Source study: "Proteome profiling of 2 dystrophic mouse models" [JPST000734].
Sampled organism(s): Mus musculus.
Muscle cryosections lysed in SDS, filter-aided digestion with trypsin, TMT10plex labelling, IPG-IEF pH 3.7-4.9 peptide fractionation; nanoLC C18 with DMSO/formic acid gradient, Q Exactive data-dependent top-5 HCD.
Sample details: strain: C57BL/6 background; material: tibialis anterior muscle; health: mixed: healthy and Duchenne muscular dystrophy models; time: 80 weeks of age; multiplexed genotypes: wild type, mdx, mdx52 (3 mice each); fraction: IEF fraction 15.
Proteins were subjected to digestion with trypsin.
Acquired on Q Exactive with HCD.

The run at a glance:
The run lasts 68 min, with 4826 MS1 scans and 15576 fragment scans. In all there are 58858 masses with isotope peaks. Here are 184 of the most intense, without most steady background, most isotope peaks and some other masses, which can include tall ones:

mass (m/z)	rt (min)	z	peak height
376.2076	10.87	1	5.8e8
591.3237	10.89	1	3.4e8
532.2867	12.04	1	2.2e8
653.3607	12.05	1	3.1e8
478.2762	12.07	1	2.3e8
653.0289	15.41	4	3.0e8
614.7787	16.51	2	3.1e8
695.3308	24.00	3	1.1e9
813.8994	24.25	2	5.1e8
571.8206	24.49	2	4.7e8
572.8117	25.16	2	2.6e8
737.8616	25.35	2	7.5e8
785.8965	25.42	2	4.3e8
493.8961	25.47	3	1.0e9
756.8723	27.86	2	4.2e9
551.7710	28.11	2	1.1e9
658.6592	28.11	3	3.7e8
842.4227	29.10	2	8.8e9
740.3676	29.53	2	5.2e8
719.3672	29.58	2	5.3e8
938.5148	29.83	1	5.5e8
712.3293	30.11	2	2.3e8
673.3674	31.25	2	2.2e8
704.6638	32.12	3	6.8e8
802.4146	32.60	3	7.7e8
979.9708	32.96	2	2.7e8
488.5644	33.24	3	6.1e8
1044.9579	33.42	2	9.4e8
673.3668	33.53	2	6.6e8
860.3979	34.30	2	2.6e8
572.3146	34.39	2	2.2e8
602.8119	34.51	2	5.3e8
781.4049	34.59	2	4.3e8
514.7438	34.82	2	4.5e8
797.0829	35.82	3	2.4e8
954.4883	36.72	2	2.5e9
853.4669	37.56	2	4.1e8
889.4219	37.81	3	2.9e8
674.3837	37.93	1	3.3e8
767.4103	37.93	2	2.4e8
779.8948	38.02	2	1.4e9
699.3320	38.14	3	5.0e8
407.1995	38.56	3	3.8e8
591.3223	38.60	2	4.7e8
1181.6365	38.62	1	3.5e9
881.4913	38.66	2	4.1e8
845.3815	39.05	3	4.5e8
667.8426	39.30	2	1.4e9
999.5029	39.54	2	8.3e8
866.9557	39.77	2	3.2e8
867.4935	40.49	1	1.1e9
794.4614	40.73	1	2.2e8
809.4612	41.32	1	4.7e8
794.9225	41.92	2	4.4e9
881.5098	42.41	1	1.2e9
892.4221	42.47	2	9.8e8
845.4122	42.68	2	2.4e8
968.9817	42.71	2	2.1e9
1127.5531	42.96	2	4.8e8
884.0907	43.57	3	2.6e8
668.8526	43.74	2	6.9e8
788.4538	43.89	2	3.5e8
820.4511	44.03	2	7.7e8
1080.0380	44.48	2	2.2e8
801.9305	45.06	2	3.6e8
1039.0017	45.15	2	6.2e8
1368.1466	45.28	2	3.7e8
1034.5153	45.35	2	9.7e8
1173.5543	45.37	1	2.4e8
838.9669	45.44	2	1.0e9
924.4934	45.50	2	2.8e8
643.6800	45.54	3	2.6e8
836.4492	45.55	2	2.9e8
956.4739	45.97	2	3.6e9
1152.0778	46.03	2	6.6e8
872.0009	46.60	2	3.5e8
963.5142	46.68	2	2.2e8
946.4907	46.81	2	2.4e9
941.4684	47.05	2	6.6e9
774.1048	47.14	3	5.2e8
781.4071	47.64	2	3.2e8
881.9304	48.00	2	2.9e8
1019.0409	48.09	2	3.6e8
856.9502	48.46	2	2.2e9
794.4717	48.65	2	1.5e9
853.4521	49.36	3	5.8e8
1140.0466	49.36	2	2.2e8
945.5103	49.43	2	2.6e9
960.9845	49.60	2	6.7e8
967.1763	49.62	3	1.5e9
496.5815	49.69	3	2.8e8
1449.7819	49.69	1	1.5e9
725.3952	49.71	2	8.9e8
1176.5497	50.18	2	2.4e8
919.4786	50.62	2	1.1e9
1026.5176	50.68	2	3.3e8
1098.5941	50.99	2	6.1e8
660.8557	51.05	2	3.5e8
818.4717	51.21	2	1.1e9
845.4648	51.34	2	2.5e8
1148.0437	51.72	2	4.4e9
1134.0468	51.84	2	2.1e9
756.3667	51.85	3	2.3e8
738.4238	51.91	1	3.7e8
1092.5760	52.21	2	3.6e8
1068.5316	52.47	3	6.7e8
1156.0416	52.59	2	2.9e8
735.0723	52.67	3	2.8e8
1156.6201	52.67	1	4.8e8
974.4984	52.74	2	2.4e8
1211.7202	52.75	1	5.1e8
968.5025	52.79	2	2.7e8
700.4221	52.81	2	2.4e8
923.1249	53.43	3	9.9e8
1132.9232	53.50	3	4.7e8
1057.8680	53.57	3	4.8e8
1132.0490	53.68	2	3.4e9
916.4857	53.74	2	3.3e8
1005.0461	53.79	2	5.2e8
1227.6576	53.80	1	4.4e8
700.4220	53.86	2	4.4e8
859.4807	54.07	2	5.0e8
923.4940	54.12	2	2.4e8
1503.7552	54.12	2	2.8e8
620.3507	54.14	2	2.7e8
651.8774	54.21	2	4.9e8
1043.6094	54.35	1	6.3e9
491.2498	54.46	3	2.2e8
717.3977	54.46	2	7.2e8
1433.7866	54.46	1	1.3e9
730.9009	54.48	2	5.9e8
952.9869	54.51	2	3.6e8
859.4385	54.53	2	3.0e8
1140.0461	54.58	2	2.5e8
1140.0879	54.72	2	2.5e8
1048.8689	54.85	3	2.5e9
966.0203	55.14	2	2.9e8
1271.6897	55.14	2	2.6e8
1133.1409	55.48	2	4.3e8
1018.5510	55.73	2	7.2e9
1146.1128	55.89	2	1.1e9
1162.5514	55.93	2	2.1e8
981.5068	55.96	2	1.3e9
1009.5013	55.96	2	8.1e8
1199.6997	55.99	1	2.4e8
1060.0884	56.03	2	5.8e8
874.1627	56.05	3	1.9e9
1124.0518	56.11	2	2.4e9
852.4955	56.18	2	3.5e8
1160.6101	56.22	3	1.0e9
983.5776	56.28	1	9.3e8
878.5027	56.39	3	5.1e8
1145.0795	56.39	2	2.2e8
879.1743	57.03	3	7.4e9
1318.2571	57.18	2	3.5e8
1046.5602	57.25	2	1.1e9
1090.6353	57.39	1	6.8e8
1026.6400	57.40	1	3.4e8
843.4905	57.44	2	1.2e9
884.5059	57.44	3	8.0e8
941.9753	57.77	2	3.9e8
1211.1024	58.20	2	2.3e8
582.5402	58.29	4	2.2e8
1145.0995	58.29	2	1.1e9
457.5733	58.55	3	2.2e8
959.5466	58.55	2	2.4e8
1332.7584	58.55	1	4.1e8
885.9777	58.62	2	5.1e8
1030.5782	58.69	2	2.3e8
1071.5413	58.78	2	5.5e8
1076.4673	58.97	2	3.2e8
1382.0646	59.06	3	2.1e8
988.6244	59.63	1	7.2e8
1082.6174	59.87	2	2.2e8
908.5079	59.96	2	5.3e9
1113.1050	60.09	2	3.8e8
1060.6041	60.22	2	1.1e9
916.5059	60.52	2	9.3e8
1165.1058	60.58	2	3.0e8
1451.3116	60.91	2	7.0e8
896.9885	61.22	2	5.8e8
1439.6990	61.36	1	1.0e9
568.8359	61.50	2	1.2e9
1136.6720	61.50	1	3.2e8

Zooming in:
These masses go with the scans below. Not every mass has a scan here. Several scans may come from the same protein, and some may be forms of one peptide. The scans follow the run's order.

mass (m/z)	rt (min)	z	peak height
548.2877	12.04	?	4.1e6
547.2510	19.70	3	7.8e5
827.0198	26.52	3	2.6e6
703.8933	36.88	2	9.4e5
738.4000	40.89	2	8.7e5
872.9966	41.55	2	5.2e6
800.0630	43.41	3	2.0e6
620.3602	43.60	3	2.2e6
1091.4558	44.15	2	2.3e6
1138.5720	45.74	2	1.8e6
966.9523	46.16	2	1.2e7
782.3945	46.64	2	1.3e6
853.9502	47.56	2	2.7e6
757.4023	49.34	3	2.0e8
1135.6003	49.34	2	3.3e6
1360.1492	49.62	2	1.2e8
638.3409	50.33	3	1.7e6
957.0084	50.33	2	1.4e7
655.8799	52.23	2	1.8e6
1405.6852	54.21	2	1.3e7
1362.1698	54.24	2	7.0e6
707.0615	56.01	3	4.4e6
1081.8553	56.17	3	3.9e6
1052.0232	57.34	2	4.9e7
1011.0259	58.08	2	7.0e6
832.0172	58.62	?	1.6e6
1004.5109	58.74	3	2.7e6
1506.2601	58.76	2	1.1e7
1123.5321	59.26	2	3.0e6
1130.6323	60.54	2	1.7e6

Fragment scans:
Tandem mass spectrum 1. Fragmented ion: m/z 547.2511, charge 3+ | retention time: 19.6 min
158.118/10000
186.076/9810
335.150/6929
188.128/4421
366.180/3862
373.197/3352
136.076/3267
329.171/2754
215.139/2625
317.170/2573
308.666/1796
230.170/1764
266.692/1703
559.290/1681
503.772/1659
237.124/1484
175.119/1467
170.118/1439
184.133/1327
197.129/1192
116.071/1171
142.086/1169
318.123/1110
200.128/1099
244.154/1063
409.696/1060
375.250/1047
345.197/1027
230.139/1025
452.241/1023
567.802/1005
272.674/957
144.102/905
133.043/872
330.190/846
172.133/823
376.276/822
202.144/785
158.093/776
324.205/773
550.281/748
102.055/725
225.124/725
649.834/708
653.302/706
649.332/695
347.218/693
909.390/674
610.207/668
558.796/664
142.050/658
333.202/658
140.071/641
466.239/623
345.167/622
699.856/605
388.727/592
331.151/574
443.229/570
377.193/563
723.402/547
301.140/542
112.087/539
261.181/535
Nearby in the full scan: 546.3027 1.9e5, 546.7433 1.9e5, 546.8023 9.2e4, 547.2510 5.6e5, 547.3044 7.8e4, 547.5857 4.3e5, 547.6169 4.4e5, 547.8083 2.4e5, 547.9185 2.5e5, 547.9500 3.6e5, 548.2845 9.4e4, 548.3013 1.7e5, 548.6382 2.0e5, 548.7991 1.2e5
Peak identities:
y1 175.119
y2 335.150
y4 610.207
y7 909.390
b1 345.197
b3(2+) 308.666
b4(2+) 366.180
b5(2+) 409.696
b6(2+) 466.239
b9(2+) 653.302
y1-17 158.093
y2-17 318.123
R-17 immonium 112.087
C(cam) immonium 133.043
intact tag 230.170
Hits:
#1 [TMT6plex]-DRDDSLVC[Carbamidomethyl]DC[Carbamidomethyl]R (99%)
Source protein: Netrin-1 (Ntn1, O09118)

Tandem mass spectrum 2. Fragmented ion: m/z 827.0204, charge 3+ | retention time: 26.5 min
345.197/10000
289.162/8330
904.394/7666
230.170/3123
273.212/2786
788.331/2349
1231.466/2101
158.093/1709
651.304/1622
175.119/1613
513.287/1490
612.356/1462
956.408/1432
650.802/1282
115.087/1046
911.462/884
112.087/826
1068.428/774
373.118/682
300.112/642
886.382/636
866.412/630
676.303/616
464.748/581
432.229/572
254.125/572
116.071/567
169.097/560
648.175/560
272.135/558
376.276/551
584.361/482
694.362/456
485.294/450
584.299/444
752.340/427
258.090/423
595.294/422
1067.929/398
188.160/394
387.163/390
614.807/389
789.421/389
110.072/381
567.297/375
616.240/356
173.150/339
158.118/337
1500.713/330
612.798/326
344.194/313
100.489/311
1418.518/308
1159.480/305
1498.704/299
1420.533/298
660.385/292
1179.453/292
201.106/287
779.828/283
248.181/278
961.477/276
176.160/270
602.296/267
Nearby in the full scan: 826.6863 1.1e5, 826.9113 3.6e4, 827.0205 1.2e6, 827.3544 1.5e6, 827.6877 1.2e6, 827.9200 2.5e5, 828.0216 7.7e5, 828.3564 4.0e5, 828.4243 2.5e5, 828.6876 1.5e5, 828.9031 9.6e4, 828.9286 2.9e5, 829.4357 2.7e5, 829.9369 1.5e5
Peak identities:
y1 175.119
y3 289.162
y7 676.303
y9 904.394
y11 1179.453
y19(2+) 1067.929
b1 345.197
b3 513.287
b4 612.356
b6(2+) 464.748
b9(2+) 650.802
b11(2+) 788.331
y1-17 158.093
y3-17 272.135
y4-17 387.163
y9-18 886.382
b6-17 911.462
a3 485.294
a4 584.361
internal-PA 169.097
internal-PC[Carbamidomethyl] 258.090
internal-PC[Carbamidomethyl]D 373.118
internal-PAVC[Carbamidomethyl]R 584.299
internal-PMGSQD 616.240
internal-PC[Carbamidomethyl]DC[Carbamidomethyl]D 648.175
R-17 immonium 112.087
intact tag 230.170
b9(2+)+i 651.304
y19(2+)+i 1068.428
Hits:
#1 [TMT6plex]-DPAVC[Carbamidomethyl]RPC[Carbamidomethyl]DC[Carbamidomethyl]DPMGSQDGGR (90%)
Source protein: Laminin subunit beta-2 (Lamb2, Q61292)

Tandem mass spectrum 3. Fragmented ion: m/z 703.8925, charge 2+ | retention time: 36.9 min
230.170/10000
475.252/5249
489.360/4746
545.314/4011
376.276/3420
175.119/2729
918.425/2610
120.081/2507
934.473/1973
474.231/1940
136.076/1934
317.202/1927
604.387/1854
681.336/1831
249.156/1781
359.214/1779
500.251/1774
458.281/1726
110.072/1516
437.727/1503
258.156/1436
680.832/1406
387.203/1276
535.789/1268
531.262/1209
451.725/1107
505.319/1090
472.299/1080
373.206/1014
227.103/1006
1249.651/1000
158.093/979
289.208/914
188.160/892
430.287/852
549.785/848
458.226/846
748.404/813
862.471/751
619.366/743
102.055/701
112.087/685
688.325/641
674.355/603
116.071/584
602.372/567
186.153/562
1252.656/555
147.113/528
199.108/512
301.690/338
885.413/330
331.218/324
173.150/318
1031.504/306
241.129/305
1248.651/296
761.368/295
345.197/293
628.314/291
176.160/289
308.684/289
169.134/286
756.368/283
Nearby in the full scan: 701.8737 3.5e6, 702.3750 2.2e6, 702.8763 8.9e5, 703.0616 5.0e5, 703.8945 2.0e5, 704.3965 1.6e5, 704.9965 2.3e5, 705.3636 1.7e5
Peak identities:
y1 376.276
y2 489.360
y3 604.387
y5 862.471
b1 317.202
b2 430.287
b3 545.314
b4 674.355
b6 918.425
b7 1031.504
a1 289.208
E immonium 102.055
intact tag 230.170
Hits:
#1 [TMT6plex]-SLDEEDLK[TMT6plex] (99%)
Source protein: Deoxynucleotidyltransferase terminal-interacting protein 2 (Dnttip2, Q8R2M2)

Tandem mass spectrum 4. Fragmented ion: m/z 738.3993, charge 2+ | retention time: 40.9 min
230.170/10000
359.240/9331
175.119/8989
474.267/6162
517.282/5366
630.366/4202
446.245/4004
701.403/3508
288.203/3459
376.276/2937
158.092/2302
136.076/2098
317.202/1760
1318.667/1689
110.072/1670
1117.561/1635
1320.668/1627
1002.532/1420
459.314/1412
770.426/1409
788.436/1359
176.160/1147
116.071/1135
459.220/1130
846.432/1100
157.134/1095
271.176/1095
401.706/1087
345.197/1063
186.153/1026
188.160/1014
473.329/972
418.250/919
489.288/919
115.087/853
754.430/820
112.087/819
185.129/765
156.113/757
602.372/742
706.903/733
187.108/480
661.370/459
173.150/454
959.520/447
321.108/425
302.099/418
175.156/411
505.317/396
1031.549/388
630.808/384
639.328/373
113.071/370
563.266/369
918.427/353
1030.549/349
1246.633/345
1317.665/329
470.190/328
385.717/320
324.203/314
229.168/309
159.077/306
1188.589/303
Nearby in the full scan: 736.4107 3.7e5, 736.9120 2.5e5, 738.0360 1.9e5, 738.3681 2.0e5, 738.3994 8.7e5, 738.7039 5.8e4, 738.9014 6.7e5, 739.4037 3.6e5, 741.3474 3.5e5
Peak identities:
y1 175.119
y2 288.203
y3 359.240
y4 474.267
y8 846.432
y9 959.520
y10 1030.549
b1 317.202
b2 446.245
b3 517.282
b4 630.366
b5 701.403
b6 788.436
b8 1002.532
b9 1117.561
b10 1188.589
y1-17 158.092
y2-17 271.176
b6-18 770.426
a2 418.250
a3 489.288
a4 602.372
internal-AI-28 157.134
internal-AS 159.077
internal-AI 185.129
internal-SV 187.108
internal-DDA 302.099
R-17 immonium 112.087
intact tag 230.170
y10+i 1031.549
Hits:
#1 [TMT6plex]-SEAIASVDDAIR (99%)
Source protein: Epidermal growth factor receptor kinase substrate 8-like protein 2 (Eps8l2, Q99K30)

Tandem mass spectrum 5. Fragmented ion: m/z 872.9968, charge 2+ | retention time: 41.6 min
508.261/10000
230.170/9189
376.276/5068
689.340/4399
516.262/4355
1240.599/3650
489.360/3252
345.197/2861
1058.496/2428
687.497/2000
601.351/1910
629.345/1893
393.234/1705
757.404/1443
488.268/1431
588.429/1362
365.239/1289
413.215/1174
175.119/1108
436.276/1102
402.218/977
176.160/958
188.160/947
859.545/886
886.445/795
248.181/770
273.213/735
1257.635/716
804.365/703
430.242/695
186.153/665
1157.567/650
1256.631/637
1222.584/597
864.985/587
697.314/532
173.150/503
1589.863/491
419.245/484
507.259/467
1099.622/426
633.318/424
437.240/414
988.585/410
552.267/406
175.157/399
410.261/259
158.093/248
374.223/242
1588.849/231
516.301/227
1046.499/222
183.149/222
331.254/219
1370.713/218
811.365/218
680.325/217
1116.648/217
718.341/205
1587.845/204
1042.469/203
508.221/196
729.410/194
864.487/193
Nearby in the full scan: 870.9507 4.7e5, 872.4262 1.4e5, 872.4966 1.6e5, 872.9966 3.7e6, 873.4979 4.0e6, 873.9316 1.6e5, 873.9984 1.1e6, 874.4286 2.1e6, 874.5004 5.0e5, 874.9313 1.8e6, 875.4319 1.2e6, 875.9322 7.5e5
Peak identities:
y1 376.276
y2 489.360
y3 588.429
y4 687.497
y6 859.545
y7 988.585
y8 1116.648
b1 345.197
b2 402.218
b3 516.262
b4 629.345
b5 757.404
b6 886.445
b8 1058.496
b9 1157.567
b10 1256.631
y8-17 1099.622
a2 374.223
a3 488.268
a4 601.351
a5 729.410
precursor-17(2+) 864.487
internal-GNIQ 413.215
intact tag 230.170
b10+i 1257.635
Hits:
#1 [TMT6plex]-DGNIQEGDVVLK[TMT6plex] (99%)
Source protein: Tight junction protein 1 (Tjp1, P39447)

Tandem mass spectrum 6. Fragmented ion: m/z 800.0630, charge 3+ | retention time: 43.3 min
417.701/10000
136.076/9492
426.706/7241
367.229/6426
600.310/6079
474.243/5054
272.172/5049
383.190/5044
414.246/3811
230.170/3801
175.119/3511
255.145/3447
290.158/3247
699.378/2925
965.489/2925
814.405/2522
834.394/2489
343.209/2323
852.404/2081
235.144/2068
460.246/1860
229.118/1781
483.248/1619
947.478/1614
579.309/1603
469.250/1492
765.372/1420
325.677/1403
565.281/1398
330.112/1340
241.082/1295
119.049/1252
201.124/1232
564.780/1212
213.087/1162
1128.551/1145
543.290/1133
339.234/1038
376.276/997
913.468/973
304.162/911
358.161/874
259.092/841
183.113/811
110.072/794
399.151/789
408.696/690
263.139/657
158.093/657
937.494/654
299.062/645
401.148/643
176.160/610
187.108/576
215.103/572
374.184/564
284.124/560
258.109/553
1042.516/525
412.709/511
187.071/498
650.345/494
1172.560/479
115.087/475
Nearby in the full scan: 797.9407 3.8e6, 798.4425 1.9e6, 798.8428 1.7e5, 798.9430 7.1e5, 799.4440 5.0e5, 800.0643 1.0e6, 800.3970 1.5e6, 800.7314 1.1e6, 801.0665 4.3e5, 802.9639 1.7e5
Peak identities:
y1 175.119
y2 272.172
y3 343.209
y4 414.246
y5 543.290
y6 600.310
y7 699.378
y8 814.405
y9 913.468
y10 1042.516
b1 367.229
b3 579.309
b3(2+) 290.158
b4 650.345
b4(2+) 325.677
b5 765.372
b5(2+) 383.190
b6 852.404
b6(2+) 426.706
b7 965.489
b7(2+) 483.248
b8 1128.551
b8(2+) 564.780
y1-17 158.093
y2-17 255.145
b5-18(2+) 374.184
b6-18 834.394
b6-18(2+) 417.701
b7-18 947.478
b7-18(2+) 474.243
a1 339.234
a7 937.494
internal-SL-18 183.113
internal-DA 187.071
internal-VD-28 187.108
internal-SL 201.124
internal-PD 213.087
internal-VD 215.103
internal-VE 229.118
internal-YV-28 235.144
internal-EE-18 241.082
internal-GEA 258.109
internal-EE 259.092
internal-YV 263.139
internal-PDA 284.124
internal-VEE 358.161
internal-PDAD 399.151
H immonium 110.072
Y immonium 136.076
intact tag 230.170
b8(2+)+i 565.281
Hits:
#1 [TMT6plex]-HPDADSLYVEEVDVGEAAPR (99%)
Source protein: Aminoacyl tRNA synthase complex-interacting multifunctional protein 1 (Aimp1, P31230)

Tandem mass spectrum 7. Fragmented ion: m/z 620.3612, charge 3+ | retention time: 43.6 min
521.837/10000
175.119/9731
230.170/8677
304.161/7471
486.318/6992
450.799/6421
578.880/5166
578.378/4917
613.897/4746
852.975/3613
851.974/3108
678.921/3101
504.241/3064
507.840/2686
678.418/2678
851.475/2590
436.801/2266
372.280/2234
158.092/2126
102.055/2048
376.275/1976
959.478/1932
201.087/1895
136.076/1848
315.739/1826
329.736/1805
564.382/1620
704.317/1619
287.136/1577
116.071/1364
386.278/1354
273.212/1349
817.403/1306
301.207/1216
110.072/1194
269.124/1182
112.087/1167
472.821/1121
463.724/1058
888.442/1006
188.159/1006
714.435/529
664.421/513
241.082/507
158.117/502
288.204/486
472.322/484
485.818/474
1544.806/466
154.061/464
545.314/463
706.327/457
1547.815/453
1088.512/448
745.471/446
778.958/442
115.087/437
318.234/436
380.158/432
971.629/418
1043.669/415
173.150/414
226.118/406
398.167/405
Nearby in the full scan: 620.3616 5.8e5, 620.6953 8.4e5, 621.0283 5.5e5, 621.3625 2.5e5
Peak identities:
y1 175.119
y2 304.161
y4 504.241
y6 704.317
y7 817.403
y8 888.442
y9 959.478
y10 1088.512
b1 301.207
b2(2+) 329.736
b3(2+) 386.278
b4(2+) 450.799
b5 971.629
b5(2+) 486.318
b6(2+) 521.837
b7(2+) 578.378
b8(2+) 613.897
b9(2+) 678.418
y1-17 158.092
y2-17 287.136
a1 273.212
internal-EA 201.087
E immonium 102.055
R-17 immonium 112.087
intact tag 230.170
b7(2+)+i 578.880
b9(2+)+i 678.921
Hits:
#1 [TMT6plex]-AK[TMT6plex]LEAAIAEAEER (99%)

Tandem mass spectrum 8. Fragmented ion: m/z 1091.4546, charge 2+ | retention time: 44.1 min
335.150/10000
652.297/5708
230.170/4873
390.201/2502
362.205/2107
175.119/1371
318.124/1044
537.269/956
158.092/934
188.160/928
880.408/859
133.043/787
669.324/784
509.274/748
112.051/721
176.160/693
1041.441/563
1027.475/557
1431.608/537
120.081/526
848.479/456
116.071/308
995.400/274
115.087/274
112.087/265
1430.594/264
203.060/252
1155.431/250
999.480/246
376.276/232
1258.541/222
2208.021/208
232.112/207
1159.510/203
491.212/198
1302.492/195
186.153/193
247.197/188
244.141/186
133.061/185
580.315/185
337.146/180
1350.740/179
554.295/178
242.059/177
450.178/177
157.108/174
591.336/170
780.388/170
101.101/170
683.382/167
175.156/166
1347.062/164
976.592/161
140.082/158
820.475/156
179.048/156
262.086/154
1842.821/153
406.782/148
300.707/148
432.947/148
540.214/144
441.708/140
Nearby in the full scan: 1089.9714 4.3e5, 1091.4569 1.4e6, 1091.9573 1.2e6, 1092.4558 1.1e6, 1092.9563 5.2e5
Peak identities:
y1 175.119
y2 335.150
y3 450.178
y8 995.400
y9 1155.431
y10 1302.492
b1 390.201
b2 537.269
b3 652.297
b4 880.408
b5 1027.475
b7 1258.541
y1-18 157.108
y1-17 158.092
y2-17 318.124
a1 362.205
a2 509.274
a5 999.480
internal-TC[Carbamidomethyl] 262.086
internal-FDK[Succinyl] 491.212
R-17 immonium 112.087
F immonium 120.081
C(cam) immonium 133.043
intact tag 230.170
Hits:
#1 [TMT6plex]-C[Carbamidomethyl]FDK[Succinyl]FC[Carbamidomethyl]ANTC[Carbamidomethyl]VDC[Carbamidomethyl]R (90%)
Source protein: Four and a half LIM domains protein 1 (Fhl1, P97447)

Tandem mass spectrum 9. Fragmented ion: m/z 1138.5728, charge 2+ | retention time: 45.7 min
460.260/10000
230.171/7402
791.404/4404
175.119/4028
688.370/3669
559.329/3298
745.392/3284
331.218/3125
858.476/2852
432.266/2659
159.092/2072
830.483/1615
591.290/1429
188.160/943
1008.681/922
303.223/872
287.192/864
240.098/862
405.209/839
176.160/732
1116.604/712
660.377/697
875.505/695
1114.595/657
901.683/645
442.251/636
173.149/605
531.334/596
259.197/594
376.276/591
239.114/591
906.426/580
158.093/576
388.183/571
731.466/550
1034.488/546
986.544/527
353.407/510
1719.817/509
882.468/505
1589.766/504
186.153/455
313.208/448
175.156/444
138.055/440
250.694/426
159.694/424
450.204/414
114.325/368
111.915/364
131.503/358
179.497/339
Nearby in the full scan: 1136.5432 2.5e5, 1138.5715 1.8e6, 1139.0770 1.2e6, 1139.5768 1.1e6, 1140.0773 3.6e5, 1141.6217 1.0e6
Peak identities:
y1 175.119
y3 405.209
y4 591.290
y6 791.404
y7 906.426
y8 1034.488
b1 331.218
b2 460.260
b3 559.329
b4 688.370
b5 745.392
b6 858.476
b8 1114.595
y1-17 158.093
y3-17 388.183
b2-18 442.251
a1 303.223
a2 432.266
a3 531.334
a4 660.377
a6 830.483
W immonium 159.092
intact tag 230.171
Hits:
#1 [TMT6plex]-TEVEGLQQQQDSLWTER (99%)
Source protein: Golgin subfamily A member 4 (Golga4, Q91VW5)

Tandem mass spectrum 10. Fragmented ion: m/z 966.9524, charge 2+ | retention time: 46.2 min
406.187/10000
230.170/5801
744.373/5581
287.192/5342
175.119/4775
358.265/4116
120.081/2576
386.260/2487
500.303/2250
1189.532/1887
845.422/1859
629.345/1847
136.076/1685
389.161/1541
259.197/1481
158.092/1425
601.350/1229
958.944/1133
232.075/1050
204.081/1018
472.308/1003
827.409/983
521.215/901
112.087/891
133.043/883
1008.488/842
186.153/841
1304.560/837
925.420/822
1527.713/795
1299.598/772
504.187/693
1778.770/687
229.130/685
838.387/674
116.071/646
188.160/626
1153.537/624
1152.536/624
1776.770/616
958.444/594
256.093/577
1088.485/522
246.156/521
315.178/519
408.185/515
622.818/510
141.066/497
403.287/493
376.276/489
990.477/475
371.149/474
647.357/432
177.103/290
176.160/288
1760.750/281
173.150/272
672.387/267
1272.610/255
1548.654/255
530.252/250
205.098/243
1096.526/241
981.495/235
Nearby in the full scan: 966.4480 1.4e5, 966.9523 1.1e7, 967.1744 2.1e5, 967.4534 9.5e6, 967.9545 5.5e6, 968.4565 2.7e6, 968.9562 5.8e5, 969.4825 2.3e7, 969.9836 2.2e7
Peak identities:
y1 175.119
y2 246.156
y3 406.187
y4 521.215
y7 838.387
y8 925.420
y9 1088.485
y10 1189.532
y11 1304.560
b1 287.192
b2 386.260
b3 500.303
b4 629.345
b5 744.373
b6 845.422
b7 1008.488
b9 1152.536
b10 1299.598
b12 1527.713
y1-17 158.092
y2-17 229.130
y3-17 389.161
y4-17 504.187
b6-18 827.409
b7-18 990.477
a1 259.197
a2 358.265
a3 472.308
a4 601.350
precursor-17(2+) 958.444
internal-GF-28 177.103
internal-C[Carbamidomethyl]A-28 204.081
internal-GF 205.098
internal-C[Carbamidomethyl]A 232.075
R-17 immonium 112.087
F immonium 120.081
C(cam) immonium 133.043
Y immonium 136.076
intact tag 230.170
precursor-17(2+)+i 958.944
b9+i 1153.537
Hits:
#1 [TMT6plex]-GVNEDTYSGFLDC[Carbamidomethyl]AR (99%)
Source protein: Mitochondrial glutamate carrier 1 (Slc25a22, Q9D6M3)

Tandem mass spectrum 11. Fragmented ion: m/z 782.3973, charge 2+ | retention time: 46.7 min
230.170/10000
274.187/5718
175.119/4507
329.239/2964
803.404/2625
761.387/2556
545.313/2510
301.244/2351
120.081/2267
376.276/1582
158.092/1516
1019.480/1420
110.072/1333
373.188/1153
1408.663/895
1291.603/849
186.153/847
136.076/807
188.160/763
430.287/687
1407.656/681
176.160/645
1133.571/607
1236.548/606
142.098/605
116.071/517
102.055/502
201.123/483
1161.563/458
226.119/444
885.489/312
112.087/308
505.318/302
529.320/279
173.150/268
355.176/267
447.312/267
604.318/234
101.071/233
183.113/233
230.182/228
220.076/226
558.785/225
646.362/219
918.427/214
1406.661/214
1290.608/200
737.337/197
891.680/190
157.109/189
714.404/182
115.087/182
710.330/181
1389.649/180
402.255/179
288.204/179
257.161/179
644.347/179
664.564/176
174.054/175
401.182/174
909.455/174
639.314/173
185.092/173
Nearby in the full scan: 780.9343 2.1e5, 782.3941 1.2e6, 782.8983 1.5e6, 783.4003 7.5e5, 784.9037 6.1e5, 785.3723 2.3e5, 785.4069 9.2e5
Peak identities:
y1 175.119
y2 274.187
y7 803.404
y8 918.427
y9 1019.480
b1 329.239
b2 430.287
b3 545.313
b4 646.362
b5 761.387
b9 1161.563
b10 1290.608
y1-18 157.109
y1-17 158.092
y2-17 257.161
y6-17 639.314
a1 301.244
a9 1133.571
internal-FD[Dehydrated]GV 401.182
E immonium 102.055
R-17 immonium 112.087
F immonium 120.081
intact tag 230.170
Hits:
#1 [TMT6plex]-VTDTDFD[Dehydrated]GVEVR (85%)
#2 anything else (15%)
Source protein: Neutral cholesterol ester hydrolase 1 (Nceh1, Q8BLF1)

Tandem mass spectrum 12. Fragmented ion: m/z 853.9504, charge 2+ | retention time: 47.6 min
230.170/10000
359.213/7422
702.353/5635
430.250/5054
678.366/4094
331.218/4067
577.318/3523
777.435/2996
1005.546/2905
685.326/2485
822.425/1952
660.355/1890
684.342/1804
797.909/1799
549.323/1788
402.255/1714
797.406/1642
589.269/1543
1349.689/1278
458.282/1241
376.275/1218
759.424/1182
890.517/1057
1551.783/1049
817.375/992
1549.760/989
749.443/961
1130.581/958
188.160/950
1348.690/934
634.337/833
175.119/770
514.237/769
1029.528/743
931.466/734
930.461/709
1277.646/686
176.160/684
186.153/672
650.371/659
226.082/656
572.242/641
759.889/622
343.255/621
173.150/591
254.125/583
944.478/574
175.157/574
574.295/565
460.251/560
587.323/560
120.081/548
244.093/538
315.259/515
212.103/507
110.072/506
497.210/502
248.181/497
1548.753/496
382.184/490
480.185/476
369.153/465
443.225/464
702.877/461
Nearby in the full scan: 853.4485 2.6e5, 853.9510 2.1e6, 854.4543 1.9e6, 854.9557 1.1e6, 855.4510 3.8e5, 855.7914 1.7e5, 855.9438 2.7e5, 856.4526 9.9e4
Peak identities:
y4 460.251
y5 574.295
y6 702.353
y7 817.375
y8 930.461
y9 1029.528
y10 1130.581
y11 1277.646
y12 1348.690
b1 359.213
b2 430.250
b3 577.318
b4 678.366
b5 777.435
b6 890.517
b7 1005.546
b11(2+) 759.889
y4-17 443.225
y6-18 684.342
y6-17 685.326
b4-18 660.355
b5-18 759.424
a1 331.218
a2 402.255
a3 549.323
a4 650.371
a5 749.443
internal-DQ 244.093
internal-DQNR 514.237
F immonium 120.081
intact tag 230.170
y8+i 931.466
y12+i 1349.689
Hits:
#1 [TMT6plex]-EAFTVIDQNRDGI (99%)
Source protein: Myosin regulatory light chain 11 (Myl11, P97457)

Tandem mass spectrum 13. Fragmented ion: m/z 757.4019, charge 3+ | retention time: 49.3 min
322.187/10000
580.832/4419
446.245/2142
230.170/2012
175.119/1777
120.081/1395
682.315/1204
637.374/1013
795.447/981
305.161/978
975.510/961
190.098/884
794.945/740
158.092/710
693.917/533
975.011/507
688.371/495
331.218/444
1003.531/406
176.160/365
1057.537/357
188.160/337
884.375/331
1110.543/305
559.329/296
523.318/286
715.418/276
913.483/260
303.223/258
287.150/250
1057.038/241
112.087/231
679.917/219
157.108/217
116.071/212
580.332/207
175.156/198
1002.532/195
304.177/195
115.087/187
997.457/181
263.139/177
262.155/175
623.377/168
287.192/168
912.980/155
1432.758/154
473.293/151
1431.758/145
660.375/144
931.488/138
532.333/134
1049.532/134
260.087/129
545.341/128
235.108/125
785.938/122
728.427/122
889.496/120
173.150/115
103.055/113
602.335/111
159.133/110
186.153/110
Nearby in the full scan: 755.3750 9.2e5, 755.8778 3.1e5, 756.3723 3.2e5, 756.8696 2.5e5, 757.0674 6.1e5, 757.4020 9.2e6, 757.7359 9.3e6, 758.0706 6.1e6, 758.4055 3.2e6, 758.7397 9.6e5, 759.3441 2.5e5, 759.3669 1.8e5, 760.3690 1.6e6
Peak identities:
y1 175.119
y2 322.187
y6 682.315
y8 884.375
y9 997.457
y10 1110.543
y14(2+) 912.980
b1 331.218
b2 446.245
b3 559.329
b4 688.371
b5(2+) 523.318
b6(2+) 580.832
b7(2+) 637.374
b8(2+) 693.917
b10(2+) 794.945
b14(2+) 975.011
y1-18 157.108
y1-17 158.092
y2-18 304.177
y2-17 305.161
b9-18(2+) 728.427
b10-18(2+) 785.938
a1 303.223
a4 660.375
internal-SGD 260.087
internal-K[TMT6plex]D 473.293
internal-EK[TMT6plex]D 602.335
internal-DLEK[TMT6plex] 715.418
R-17 immonium 112.087
F immonium 120.081
intact tag 230.170
b10(2+)+i 795.447
y14(2+)+i 913.483
b14(2+)+i 975.510
Hits:
#1 [TMT6plex]-TDLEK[TMT6plex]DIISDTSGDFR (99%)
Source protein: Annexin A2 (Anxa2, P07356)

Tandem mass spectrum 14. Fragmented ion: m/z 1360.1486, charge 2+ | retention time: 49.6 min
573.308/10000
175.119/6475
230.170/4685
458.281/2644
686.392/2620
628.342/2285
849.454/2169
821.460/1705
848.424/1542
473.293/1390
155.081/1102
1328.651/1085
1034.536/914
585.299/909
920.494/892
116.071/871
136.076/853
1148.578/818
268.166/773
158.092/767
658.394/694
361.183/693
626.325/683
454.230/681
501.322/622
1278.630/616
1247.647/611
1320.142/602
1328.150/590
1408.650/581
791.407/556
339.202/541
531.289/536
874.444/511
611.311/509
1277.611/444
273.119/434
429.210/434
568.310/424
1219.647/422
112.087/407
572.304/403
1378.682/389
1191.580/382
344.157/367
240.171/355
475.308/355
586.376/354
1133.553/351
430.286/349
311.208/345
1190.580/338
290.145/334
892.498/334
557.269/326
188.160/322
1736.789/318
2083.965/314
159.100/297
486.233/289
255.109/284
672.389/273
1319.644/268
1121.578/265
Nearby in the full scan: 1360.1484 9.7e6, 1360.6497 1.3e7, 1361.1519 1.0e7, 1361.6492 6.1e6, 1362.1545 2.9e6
Peak identities:
y1 175.119
y2 290.145
y3 361.183
y5 531.289
y6 628.342
y7 791.407
b1 458.281
b2 573.308
b3 686.392
b4 849.454
b5 920.494
b6 1034.536
b7 1148.578
b8 1247.647
b9 1378.682
y1-17 158.092
y2-17 273.119
y3-17 344.157
y6-17 611.311
y8-64 874.444
y11-64 1133.553
y12-64 1190.580
y13-64 1277.611
y14-64 1408.650
a1 430.286
a3 658.394
a4 821.460
a5 892.498
a8 1219.647
precursor-64(2+) 1328.150
internal-PG 155.081
internal-PGI 268.166
internal-PGIA 339.202
internal-PGIAD 454.230
R-17 immonium 112.087
Y immonium 136.076
intact tag 230.170
y12-64+i 1191.580
precursor-64(2+)+i 1328.651
Hits:
#1 [TMT6plex]-K[Succinyl]DLYANNVMSGGTTM[Oxidation]YPGIADR (65%)
#2 [TMT6plex]-K[Succinyl]DLYANNVM[Oxidation]SGGTTMYPGIADR (25%)
Source protein: Actin, alpha skeletal muscle (Acta1, P68134)

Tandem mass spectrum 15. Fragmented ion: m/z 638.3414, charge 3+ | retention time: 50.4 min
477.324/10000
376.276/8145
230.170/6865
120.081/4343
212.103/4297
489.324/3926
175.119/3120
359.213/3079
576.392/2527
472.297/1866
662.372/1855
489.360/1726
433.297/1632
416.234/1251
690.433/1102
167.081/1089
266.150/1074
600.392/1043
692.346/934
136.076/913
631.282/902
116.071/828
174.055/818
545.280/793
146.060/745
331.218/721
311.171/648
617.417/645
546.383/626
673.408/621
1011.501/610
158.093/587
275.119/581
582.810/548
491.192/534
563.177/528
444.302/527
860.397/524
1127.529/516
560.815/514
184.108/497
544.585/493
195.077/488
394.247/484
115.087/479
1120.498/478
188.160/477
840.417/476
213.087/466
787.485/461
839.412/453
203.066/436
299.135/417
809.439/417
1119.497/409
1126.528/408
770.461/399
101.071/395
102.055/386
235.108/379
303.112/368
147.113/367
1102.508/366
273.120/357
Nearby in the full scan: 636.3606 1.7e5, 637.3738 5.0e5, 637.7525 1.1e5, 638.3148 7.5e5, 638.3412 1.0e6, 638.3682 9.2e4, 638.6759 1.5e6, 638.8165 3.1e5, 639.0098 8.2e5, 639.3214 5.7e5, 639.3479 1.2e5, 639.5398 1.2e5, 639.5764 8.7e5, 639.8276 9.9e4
Peak identities:
y1 376.276
y2 477.324
y3 576.392
y4 690.433
y5 787.485
y5(2+) 394.247
b1 359.213
b2 472.297
b3 662.372
b4 809.439
b6 1011.501
b7 1126.528
y4-17 673.408
y5-17 770.461
a1 331.218
a2 444.302
internal-PN-28 184.108
internal-SD 203.066
internal-PN 212.103
internal-DP 213.087
internal-FS 235.108
internal-PNV 311.171
E immonium 102.055
F immonium 120.081
intact tag 230.170
b7+i 1127.529
Hits:
#1 [TMT6plex]-ELW[Trp->Kynurenin]FSDDPNVTK[TMT6plex] (90%)
Source protein: Apoptosis-inducing factor 1, mitochondrial (Aifm1, Q9Z0X1)

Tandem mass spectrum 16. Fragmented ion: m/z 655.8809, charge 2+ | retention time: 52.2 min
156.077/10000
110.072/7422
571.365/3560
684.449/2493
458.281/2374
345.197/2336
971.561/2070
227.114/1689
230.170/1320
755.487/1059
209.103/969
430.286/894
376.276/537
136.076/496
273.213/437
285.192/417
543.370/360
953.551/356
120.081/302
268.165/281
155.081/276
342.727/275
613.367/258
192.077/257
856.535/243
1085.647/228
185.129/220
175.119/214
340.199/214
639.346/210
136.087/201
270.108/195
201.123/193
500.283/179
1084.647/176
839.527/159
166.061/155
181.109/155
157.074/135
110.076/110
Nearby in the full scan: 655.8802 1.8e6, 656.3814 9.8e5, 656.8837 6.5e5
Peak identities:
y1 156.077
y2 227.114
y3 340.199
b1 345.197
b2 458.281
b3 571.365
b4 684.449
b5 755.487
b6 856.535
b7 971.561
b8 1084.647
y2-18 209.103
b7-18 953.551
a2 430.286
a3 543.370
internal-LA 185.129
H immonium 110.072
intact tag 230.170
b8+i 1085.647
Hits:
#1 [TMT6plex]-DIILATDLAH (99%)
Source protein: cGMP-dependent 3',5'-cyclic phosphodiesterase (Pde2a, Q922S4)

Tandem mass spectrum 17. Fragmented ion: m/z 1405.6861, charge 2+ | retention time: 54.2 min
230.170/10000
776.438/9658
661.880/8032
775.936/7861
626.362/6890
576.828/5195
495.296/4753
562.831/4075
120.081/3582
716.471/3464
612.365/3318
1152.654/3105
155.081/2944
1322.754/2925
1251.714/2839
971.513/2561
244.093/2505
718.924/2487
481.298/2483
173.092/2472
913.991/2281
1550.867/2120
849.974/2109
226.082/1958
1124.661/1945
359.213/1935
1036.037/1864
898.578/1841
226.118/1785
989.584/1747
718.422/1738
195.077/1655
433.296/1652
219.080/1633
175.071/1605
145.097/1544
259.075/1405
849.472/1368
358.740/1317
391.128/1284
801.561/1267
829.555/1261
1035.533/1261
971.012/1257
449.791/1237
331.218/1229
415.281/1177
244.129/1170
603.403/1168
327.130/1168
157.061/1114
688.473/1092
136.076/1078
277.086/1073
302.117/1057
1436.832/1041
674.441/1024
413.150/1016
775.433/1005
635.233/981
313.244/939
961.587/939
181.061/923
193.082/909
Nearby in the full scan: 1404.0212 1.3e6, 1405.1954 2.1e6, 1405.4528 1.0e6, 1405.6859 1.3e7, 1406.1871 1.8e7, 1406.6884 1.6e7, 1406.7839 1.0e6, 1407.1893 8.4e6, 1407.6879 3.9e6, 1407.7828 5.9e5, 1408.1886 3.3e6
Peak identities:
y2 193.082
b1 359.213
b2 716.471
b3 829.555
b4 989.584
b5 1152.654
b6 1251.714
b7 1322.754
b9 1550.867
b10(2+) 849.472
b11(2+) 913.991
b12(2+) 971.012
b13(2+) 1035.533
y2-18 175.071
a1 331.218
a2 688.473
a3 801.561
a4 961.587
a5 1124.661
internal-ATA-18 226.118
internal-ATA 244.129
internal-NEM[Oxidation] 391.128
F immonium 120.081
Y immonium 136.076
intact tag 230.170
b10(2+)+i 849.974
b12(2+)+i 971.513
b13(2+)+i 1036.037
Hits:
#1 [TMT6plex]-EK[TMT6plex]LC[Carbamidomethyl]YVALDFENEM[Oxidation]ATAASSS (99%)
Source protein: Actin, alpha skeletal muscle (Acta1, P68134) (or a close relative)

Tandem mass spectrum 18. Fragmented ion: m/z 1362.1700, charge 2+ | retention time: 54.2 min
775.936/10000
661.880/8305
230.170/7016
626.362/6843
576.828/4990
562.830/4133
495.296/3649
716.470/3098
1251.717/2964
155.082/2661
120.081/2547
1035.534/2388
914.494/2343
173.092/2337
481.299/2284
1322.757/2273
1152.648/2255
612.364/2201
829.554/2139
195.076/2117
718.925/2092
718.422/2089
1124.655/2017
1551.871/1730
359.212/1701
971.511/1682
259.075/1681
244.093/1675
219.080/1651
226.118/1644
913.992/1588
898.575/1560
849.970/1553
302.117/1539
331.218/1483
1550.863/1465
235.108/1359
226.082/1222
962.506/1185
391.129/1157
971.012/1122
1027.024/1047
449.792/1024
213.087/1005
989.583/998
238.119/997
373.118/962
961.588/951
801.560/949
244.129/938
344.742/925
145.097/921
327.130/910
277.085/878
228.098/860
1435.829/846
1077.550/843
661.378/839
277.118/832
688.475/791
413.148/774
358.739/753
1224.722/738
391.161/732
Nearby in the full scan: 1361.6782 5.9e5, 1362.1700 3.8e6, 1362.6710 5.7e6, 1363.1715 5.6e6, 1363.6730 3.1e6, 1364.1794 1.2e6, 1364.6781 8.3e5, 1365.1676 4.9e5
Compared with scan 17, the neutral mass is about 87.03 Da lighter. The peaks in common include scan 17's b4, b5, b6, b7, b9, b11(2+), b12(2+) and b13(2+).
Peak identities:
b1 359.212
b2 716.470
b3 829.554
b4 989.583
b5 1152.648
b6 1251.717
b7 1322.757
b8 1435.829
b9 1550.863
b11(2+) 913.992
b12(2+) 971.012
b13(2+) 1035.534
b12-17(2+) 962.506
b13-17(2+) 1027.024
a1 331.218
a2 688.475
a3 801.560
a4 961.588
a5 1124.655
internal-ATA-18 226.118
internal-ATA 244.129
internal-NEM[Oxidation]-18 373.118
internal-NEM[Oxidation] 391.129
internal-FEN 391.161
F immonium 120.081
intact tag 230.170
b11(2+)+i 914.494
b12(2+)+i 971.511
b9+i 1551.871
Hits:
#1 [TMT6plex]-EK[TMT6plex]LC[Carbamidomethyl]YVALDFENEM[Oxidation]ATAASS (99%)
Source protein: Actin, alpha skeletal muscle (Acta1, P68134) (or a close relative)

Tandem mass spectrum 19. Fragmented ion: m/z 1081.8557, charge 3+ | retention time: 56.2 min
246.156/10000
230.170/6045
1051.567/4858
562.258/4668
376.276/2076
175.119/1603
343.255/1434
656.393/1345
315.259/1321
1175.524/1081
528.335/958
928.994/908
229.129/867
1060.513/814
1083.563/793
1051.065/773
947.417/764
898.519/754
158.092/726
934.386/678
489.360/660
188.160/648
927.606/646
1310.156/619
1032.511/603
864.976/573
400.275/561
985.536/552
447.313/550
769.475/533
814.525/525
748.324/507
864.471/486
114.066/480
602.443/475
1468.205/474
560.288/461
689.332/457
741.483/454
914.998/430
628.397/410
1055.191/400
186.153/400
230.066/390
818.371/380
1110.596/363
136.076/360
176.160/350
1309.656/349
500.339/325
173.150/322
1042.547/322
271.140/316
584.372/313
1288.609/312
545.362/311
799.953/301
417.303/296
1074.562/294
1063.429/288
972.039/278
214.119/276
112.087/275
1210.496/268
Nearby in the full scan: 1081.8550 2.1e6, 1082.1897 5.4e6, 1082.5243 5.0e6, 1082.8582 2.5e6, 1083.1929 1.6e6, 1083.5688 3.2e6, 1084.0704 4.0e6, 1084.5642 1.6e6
Peak identities:
y1 175.119
y2 246.156
y6 562.258
y8 748.324
y10 934.386
y11 1063.429
y12 1210.496
b1 343.255
b2 400.275
b3 528.335
b4 656.393
b5 769.475
b6 898.519
y1-17 158.092
y2-17 229.129
b8-64 1110.596
b9-17 1288.609
a1 315.259
a3 500.339
a4 628.397
a5 741.483
R-17 immonium 112.087
intact tag 230.170
Hits:
#1 [TMT6plex]-IGQQIEM[Oxidation]EMK[TMT6plex]EELFEGEADGSGDAR (65%)
#2 [TMT6plex]-IGQQIEMEM[Oxidation]K[TMT6plex]EELFEGEADGSGDAR (35%)
Source protein: Isoform 3 of Titin (Ttn, A2ASS6-3)

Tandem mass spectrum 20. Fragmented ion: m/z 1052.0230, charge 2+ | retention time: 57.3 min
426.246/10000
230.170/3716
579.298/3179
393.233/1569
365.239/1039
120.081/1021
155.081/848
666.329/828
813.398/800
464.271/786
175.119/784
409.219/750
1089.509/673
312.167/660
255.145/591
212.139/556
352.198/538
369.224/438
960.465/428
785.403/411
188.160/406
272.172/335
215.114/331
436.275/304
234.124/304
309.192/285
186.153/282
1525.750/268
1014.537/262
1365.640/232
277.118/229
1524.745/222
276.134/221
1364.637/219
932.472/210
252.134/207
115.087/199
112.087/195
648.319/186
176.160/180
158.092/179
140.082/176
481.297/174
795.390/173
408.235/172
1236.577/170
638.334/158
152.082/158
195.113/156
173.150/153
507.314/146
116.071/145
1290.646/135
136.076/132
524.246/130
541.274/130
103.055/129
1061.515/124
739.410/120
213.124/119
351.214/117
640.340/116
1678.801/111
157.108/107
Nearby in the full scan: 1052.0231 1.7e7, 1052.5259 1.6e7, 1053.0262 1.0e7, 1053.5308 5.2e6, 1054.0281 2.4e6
Peak identities:
y1 175.119
y2 272.172
y3 369.224
y4 426.246
y5 541.274
y6 640.340
y7 739.410
y9 1014.537
y11 1290.646
y13 1524.745
b1 393.233
b2 464.271
b3 579.298
b4 666.329
b5 813.398
b6 960.465
b7 1089.509
b8 1236.577
b9 1364.637
y1-18 157.108
y1-17 158.092
y2-17 255.145
y3-18 351.214
y3-17 352.198
y4-18 408.235
y4-17 409.219
y5-17 524.246
b4-18 648.319
b5-18 795.390
a1 365.239
a2 436.275
a4 638.334
a5 785.403
a6 932.472
a7 1061.515
internal-GP 155.081
internal-PP 195.113
internal-GPP 252.134
internal-FQ 276.134
internal-FE 277.118
R-17 immonium 112.087
F immonium 120.081
Y immonium 136.076
intact tag 230.170
b9+i 1365.640
y13+i 1525.750
Hits:
#1 [TMT6plex]-YADSFFEFQVVDGPPR (99%)
Source protein: Isoform 3 of Titin (Ttn, A2ASS6-3) (or a close relative)

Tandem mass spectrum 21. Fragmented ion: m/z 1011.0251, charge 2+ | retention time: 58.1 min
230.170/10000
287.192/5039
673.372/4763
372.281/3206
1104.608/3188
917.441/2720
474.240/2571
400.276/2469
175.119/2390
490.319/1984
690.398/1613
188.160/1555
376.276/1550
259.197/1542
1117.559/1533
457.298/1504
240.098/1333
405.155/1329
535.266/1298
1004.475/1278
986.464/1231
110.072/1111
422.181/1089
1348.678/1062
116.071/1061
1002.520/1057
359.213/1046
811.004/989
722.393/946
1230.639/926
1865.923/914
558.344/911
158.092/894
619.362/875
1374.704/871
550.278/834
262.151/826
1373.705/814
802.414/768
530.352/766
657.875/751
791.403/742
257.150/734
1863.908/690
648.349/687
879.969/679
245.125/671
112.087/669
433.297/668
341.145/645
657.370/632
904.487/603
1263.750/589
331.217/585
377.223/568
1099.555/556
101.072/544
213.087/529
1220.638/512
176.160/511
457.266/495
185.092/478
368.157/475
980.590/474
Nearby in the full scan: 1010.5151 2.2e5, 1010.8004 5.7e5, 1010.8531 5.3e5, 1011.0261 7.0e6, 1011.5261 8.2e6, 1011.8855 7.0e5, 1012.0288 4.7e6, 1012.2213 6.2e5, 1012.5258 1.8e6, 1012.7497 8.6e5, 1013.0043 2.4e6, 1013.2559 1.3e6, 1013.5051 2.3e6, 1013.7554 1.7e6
Peak identities:
y1 175.119
y2 262.151
y3 422.181
y4 535.266
y5 648.349
y6 791.403
y7 904.487
y9 1104.608
y11 1348.678
b1 287.192
b2 400.276
b3 457.298
b4 558.344
b5 673.372
b6 802.414
b7 917.441
b8 1004.475
b9 1117.559
b10 1230.639
b11 1373.705
y1-17 158.092
y2-17 245.125
y3-17 405.155
b8-18 986.464
b9-18 1099.555
a1 259.197
a2 372.281
a4 530.352
precursor-17(2+) 1002.520
internal-IE[Methyl] 257.150
internal-SLIE[Methyl] 457.266
internal-IIC[Carbamidomethyl]S 474.240
R-17 immonium 112.087
intact tag 230.170
b11+i 1374.704
Hits:
#1 [TMT6plex]-GLGTDEDSLIE[Methyl]IIC[Carbamidomethyl]SR (90%)
Source protein: Annexin A2 (Anxa2, P07356)

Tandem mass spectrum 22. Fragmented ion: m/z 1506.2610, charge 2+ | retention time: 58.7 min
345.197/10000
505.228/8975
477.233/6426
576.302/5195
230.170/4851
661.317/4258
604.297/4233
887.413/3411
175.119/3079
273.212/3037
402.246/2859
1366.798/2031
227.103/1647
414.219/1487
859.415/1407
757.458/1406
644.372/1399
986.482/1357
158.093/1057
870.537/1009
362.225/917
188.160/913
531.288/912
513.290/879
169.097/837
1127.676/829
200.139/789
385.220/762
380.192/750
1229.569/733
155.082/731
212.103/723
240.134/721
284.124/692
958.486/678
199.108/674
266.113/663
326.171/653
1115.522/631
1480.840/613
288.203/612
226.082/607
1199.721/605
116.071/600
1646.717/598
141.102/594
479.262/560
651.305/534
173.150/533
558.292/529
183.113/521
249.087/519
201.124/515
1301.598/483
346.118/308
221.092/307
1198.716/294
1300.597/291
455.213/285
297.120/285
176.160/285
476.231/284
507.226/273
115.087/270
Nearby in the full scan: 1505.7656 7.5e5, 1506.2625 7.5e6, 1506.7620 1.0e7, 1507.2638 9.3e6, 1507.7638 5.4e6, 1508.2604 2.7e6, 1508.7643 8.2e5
Peak identities:
y1 175.119
y2 288.203
y3 402.246
y4 531.288
y5 644.372
y6 757.458
y7 870.537
y10 1127.676
y11 1198.716
y13 1366.798
y14 1480.840
b1 345.197
b2 505.228
b3 604.297
b4 661.317
b6 887.413
b7 986.482
b8 1115.522
b9 1229.569
b10 1300.597
y1-17 158.093
y3-17 385.220
a2 477.233
a3 576.302
a6 859.415
a7 958.486
internal-PA-28 141.102
internal-GP 155.082
internal-PA 169.097
internal-TV-18 183.113
internal-PE-28 199.108
internal-TV 201.124
internal-NP 212.103
internal-PE 227.103
internal-PAA 240.134
internal-GPE-18 266.113
internal-GPE 284.124
internal-PEV 326.171
internal-NAC[Carbamidomethyl] 346.118
internal-PEVE 455.213
intact tag 230.170
Hits:
#1 [TMT6plex]-DC[Carbamidomethyl]VGPEVENAC[Carbamidomethyl]ANPAAGTVILLENLR (99%)
Source protein: Phosphoglycerate kinase 1 (Pgk1, P09411)

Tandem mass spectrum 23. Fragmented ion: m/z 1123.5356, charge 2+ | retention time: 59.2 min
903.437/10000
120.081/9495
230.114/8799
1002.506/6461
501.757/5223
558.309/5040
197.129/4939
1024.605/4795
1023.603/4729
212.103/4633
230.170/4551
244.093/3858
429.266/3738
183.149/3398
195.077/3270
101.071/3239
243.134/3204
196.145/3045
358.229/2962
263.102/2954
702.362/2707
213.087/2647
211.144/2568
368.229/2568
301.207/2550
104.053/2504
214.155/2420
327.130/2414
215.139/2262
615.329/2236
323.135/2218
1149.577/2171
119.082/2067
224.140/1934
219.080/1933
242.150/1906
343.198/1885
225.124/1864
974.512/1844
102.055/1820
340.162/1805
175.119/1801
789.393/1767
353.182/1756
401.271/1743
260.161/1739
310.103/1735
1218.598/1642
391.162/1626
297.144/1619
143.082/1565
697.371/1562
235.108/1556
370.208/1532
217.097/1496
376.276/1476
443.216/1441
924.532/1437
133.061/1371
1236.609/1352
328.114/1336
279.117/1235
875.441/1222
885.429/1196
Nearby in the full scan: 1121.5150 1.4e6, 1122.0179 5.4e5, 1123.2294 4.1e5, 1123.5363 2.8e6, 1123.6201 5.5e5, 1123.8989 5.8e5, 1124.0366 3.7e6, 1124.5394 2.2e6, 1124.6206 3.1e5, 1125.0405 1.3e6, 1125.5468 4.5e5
Peak identities:
y2 260.161
b1 301.207
b2 358.229
b3 429.266
b4 558.309
b5 615.329
b6 702.362
b7 789.393
b8 903.437
b9 1002.506
b10 1149.577
b11 1236.609
y2-18 242.150
y2-17 243.134
y3-18 370.208
b8-18 885.429
b11-18 1218.598
a3 401.271
a8 875.441
a9 974.512
internal-TQI 343.198
internal-FDQ 391.162
Q immonium 101.071
E immonium 102.055
M immonium 104.053
F immonium 120.081
intact tag 230.170
Hits:
#1 [TMT6plex]-AGAEGSSNVFSMFDQTQIQ (99%)
Source protein: Myosin regulatory light chain 11 (Myl11, P97457)

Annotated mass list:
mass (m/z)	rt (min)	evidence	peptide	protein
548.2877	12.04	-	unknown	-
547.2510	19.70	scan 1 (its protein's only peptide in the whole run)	[TMT6plex]-DRDDSLVC[Carbamidomethyl]DC[Carbamidomethyl]R	Ntn1 (rests on one peptide)
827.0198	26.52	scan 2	[TMT6plex]-DPAVC[Carbamidomethyl]RPC[Carbamidomethyl]DC[Carbamidomethyl]DPMGSQDGGR	Lamb2
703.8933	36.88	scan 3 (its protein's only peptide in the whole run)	[TMT6plex]-SLDEEDLK[TMT6plex]	Dnttip2 (rests on one peptide)
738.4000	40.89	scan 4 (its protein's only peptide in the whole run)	[TMT6plex]-SEAIASVDDAIR	Eps8l2 (rests on one peptide)
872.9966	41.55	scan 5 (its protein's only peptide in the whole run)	[TMT6plex]-DGNIQEGDVVLK[TMT6plex]	Tjp1 (rests on one peptide)
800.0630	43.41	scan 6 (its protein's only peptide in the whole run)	[TMT6plex]-HPDADSLYVEEVDVGEAAPR	Aimp1 (rests on one peptide)
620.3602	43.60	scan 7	[TMT6plex]-AK[TMT6plex]LEAAIAEAEER	-
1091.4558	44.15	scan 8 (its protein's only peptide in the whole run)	[TMT6plex]-C[Carbamidomethyl]FDK[Succinyl]FC[Carbamidomethyl]ANTC[Carbamidomethyl]VDC[Carbamidomethyl]R	Fhl1 (rests on one peptide)
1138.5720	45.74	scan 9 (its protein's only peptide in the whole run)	[TMT6plex]-TEVEGLQQQQDSLWTER	Golga4 (rests on one peptide)
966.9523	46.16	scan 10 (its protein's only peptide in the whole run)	[TMT6plex]-GVNEDTYSGFLDC[Carbamidomethyl]AR	Slc25a22 (rests on one peptide)
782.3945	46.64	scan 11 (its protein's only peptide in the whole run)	[TMT6plex]-VTDTDFD[Dehydrated]GVEVR	Nceh1 (rests on one peptide)
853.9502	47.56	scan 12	[TMT6plex]-EAFTVIDQNRDGI	Myl11
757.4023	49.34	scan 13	[TMT6plex]-TDLEK[TMT6plex]DIISDTSGDFR	Anxa2
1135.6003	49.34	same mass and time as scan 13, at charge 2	[TMT6plex]-TDLEK[TMT6plex]DIISDTSGDFR	Anxa2
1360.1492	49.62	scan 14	[TMT6plex]-K[Succinyl]DLYANNVMSGGTTM[Oxidation]YPGIADR (site uncertain)	Acta1
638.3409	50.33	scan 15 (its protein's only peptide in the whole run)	[TMT6plex]-ELW[Trp->Kynurenin]FSDDPNVTK[TMT6plex]	Aifm1 (rests on one peptide)
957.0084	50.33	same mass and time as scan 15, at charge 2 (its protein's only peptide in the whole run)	[TMT6plex]-ELW[Trp->Kynurenin]FSDDPNVTK[TMT6plex]	Aifm1 (rests on one peptide)
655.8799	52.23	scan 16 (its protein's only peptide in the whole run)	[TMT6plex]-DIILATDLAH	Pde2a (rests on one peptide)
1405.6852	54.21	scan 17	[TMT6plex]-EK[TMT6plex]LC[Carbamidomethyl]YVALDFENEM[Oxidation]ATAASSS	Acta1 (or a close relative)
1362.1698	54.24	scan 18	[TMT6plex]-EK[TMT6plex]LC[Carbamidomethyl]YVALDFENEM[Oxidation]ATAASS	Acta1 (or a close relative)
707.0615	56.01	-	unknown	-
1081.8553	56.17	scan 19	[TMT6plex]-IGQQIEM[Oxidation]EMK[TMT6plex]EELFEGEADGSGDAR (site uncertain)	Ttn
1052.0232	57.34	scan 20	[TMT6plex]-YADSFFEFQVVDGPPR	Ttn (or a close relative)
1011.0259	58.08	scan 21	[TMT6plex]-GLGTDEDSLIE[Methyl]IIC[Carbamidomethyl]SR	Anxa2
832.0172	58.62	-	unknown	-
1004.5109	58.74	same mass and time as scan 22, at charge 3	[TMT6plex]-DC[Carbamidomethyl]VGPEVENAC[Carbamidomethyl]ANPAAGTVILLENLR	Pgk1
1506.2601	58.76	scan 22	[TMT6plex]-DC[Carbamidomethyl]VGPEVENAC[Carbamidomethyl]ANPAAGTVILLENLR	Pgk1
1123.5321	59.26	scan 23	[TMT6plex]-AGAEGSSNVFSMFDQTQIQ	Myl11
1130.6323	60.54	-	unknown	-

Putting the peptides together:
- Scans 12 and 23: 2 peptides of Myosin regulatory light chain 11 (Myl11, P97457). These scans cover residues 10-28 and 32-44 of its 169 residues.
- Scans 13 and 21: 2 peptides of Annexin A2 (Anxa2, P07356). These scans cover residues 120-135 and 153-168 of its 339 residues.
- Scans 14, 17 and 18: 3 peptides of Actin, alpha skeletal muscle (Acta1, P68134). These scans cover residues 216-236 and 293-314 of its 377 residues. 2 of the peptides could also come from a close relative.
- Scans 19 and 20: 2 peptides of Isoform 3 of Titin (Ttn, A2ASS6-3). These scans cover residues 3404-3428 and 5404-5419 of its 5508 residues. 1 of the peptides could also come from a close relative.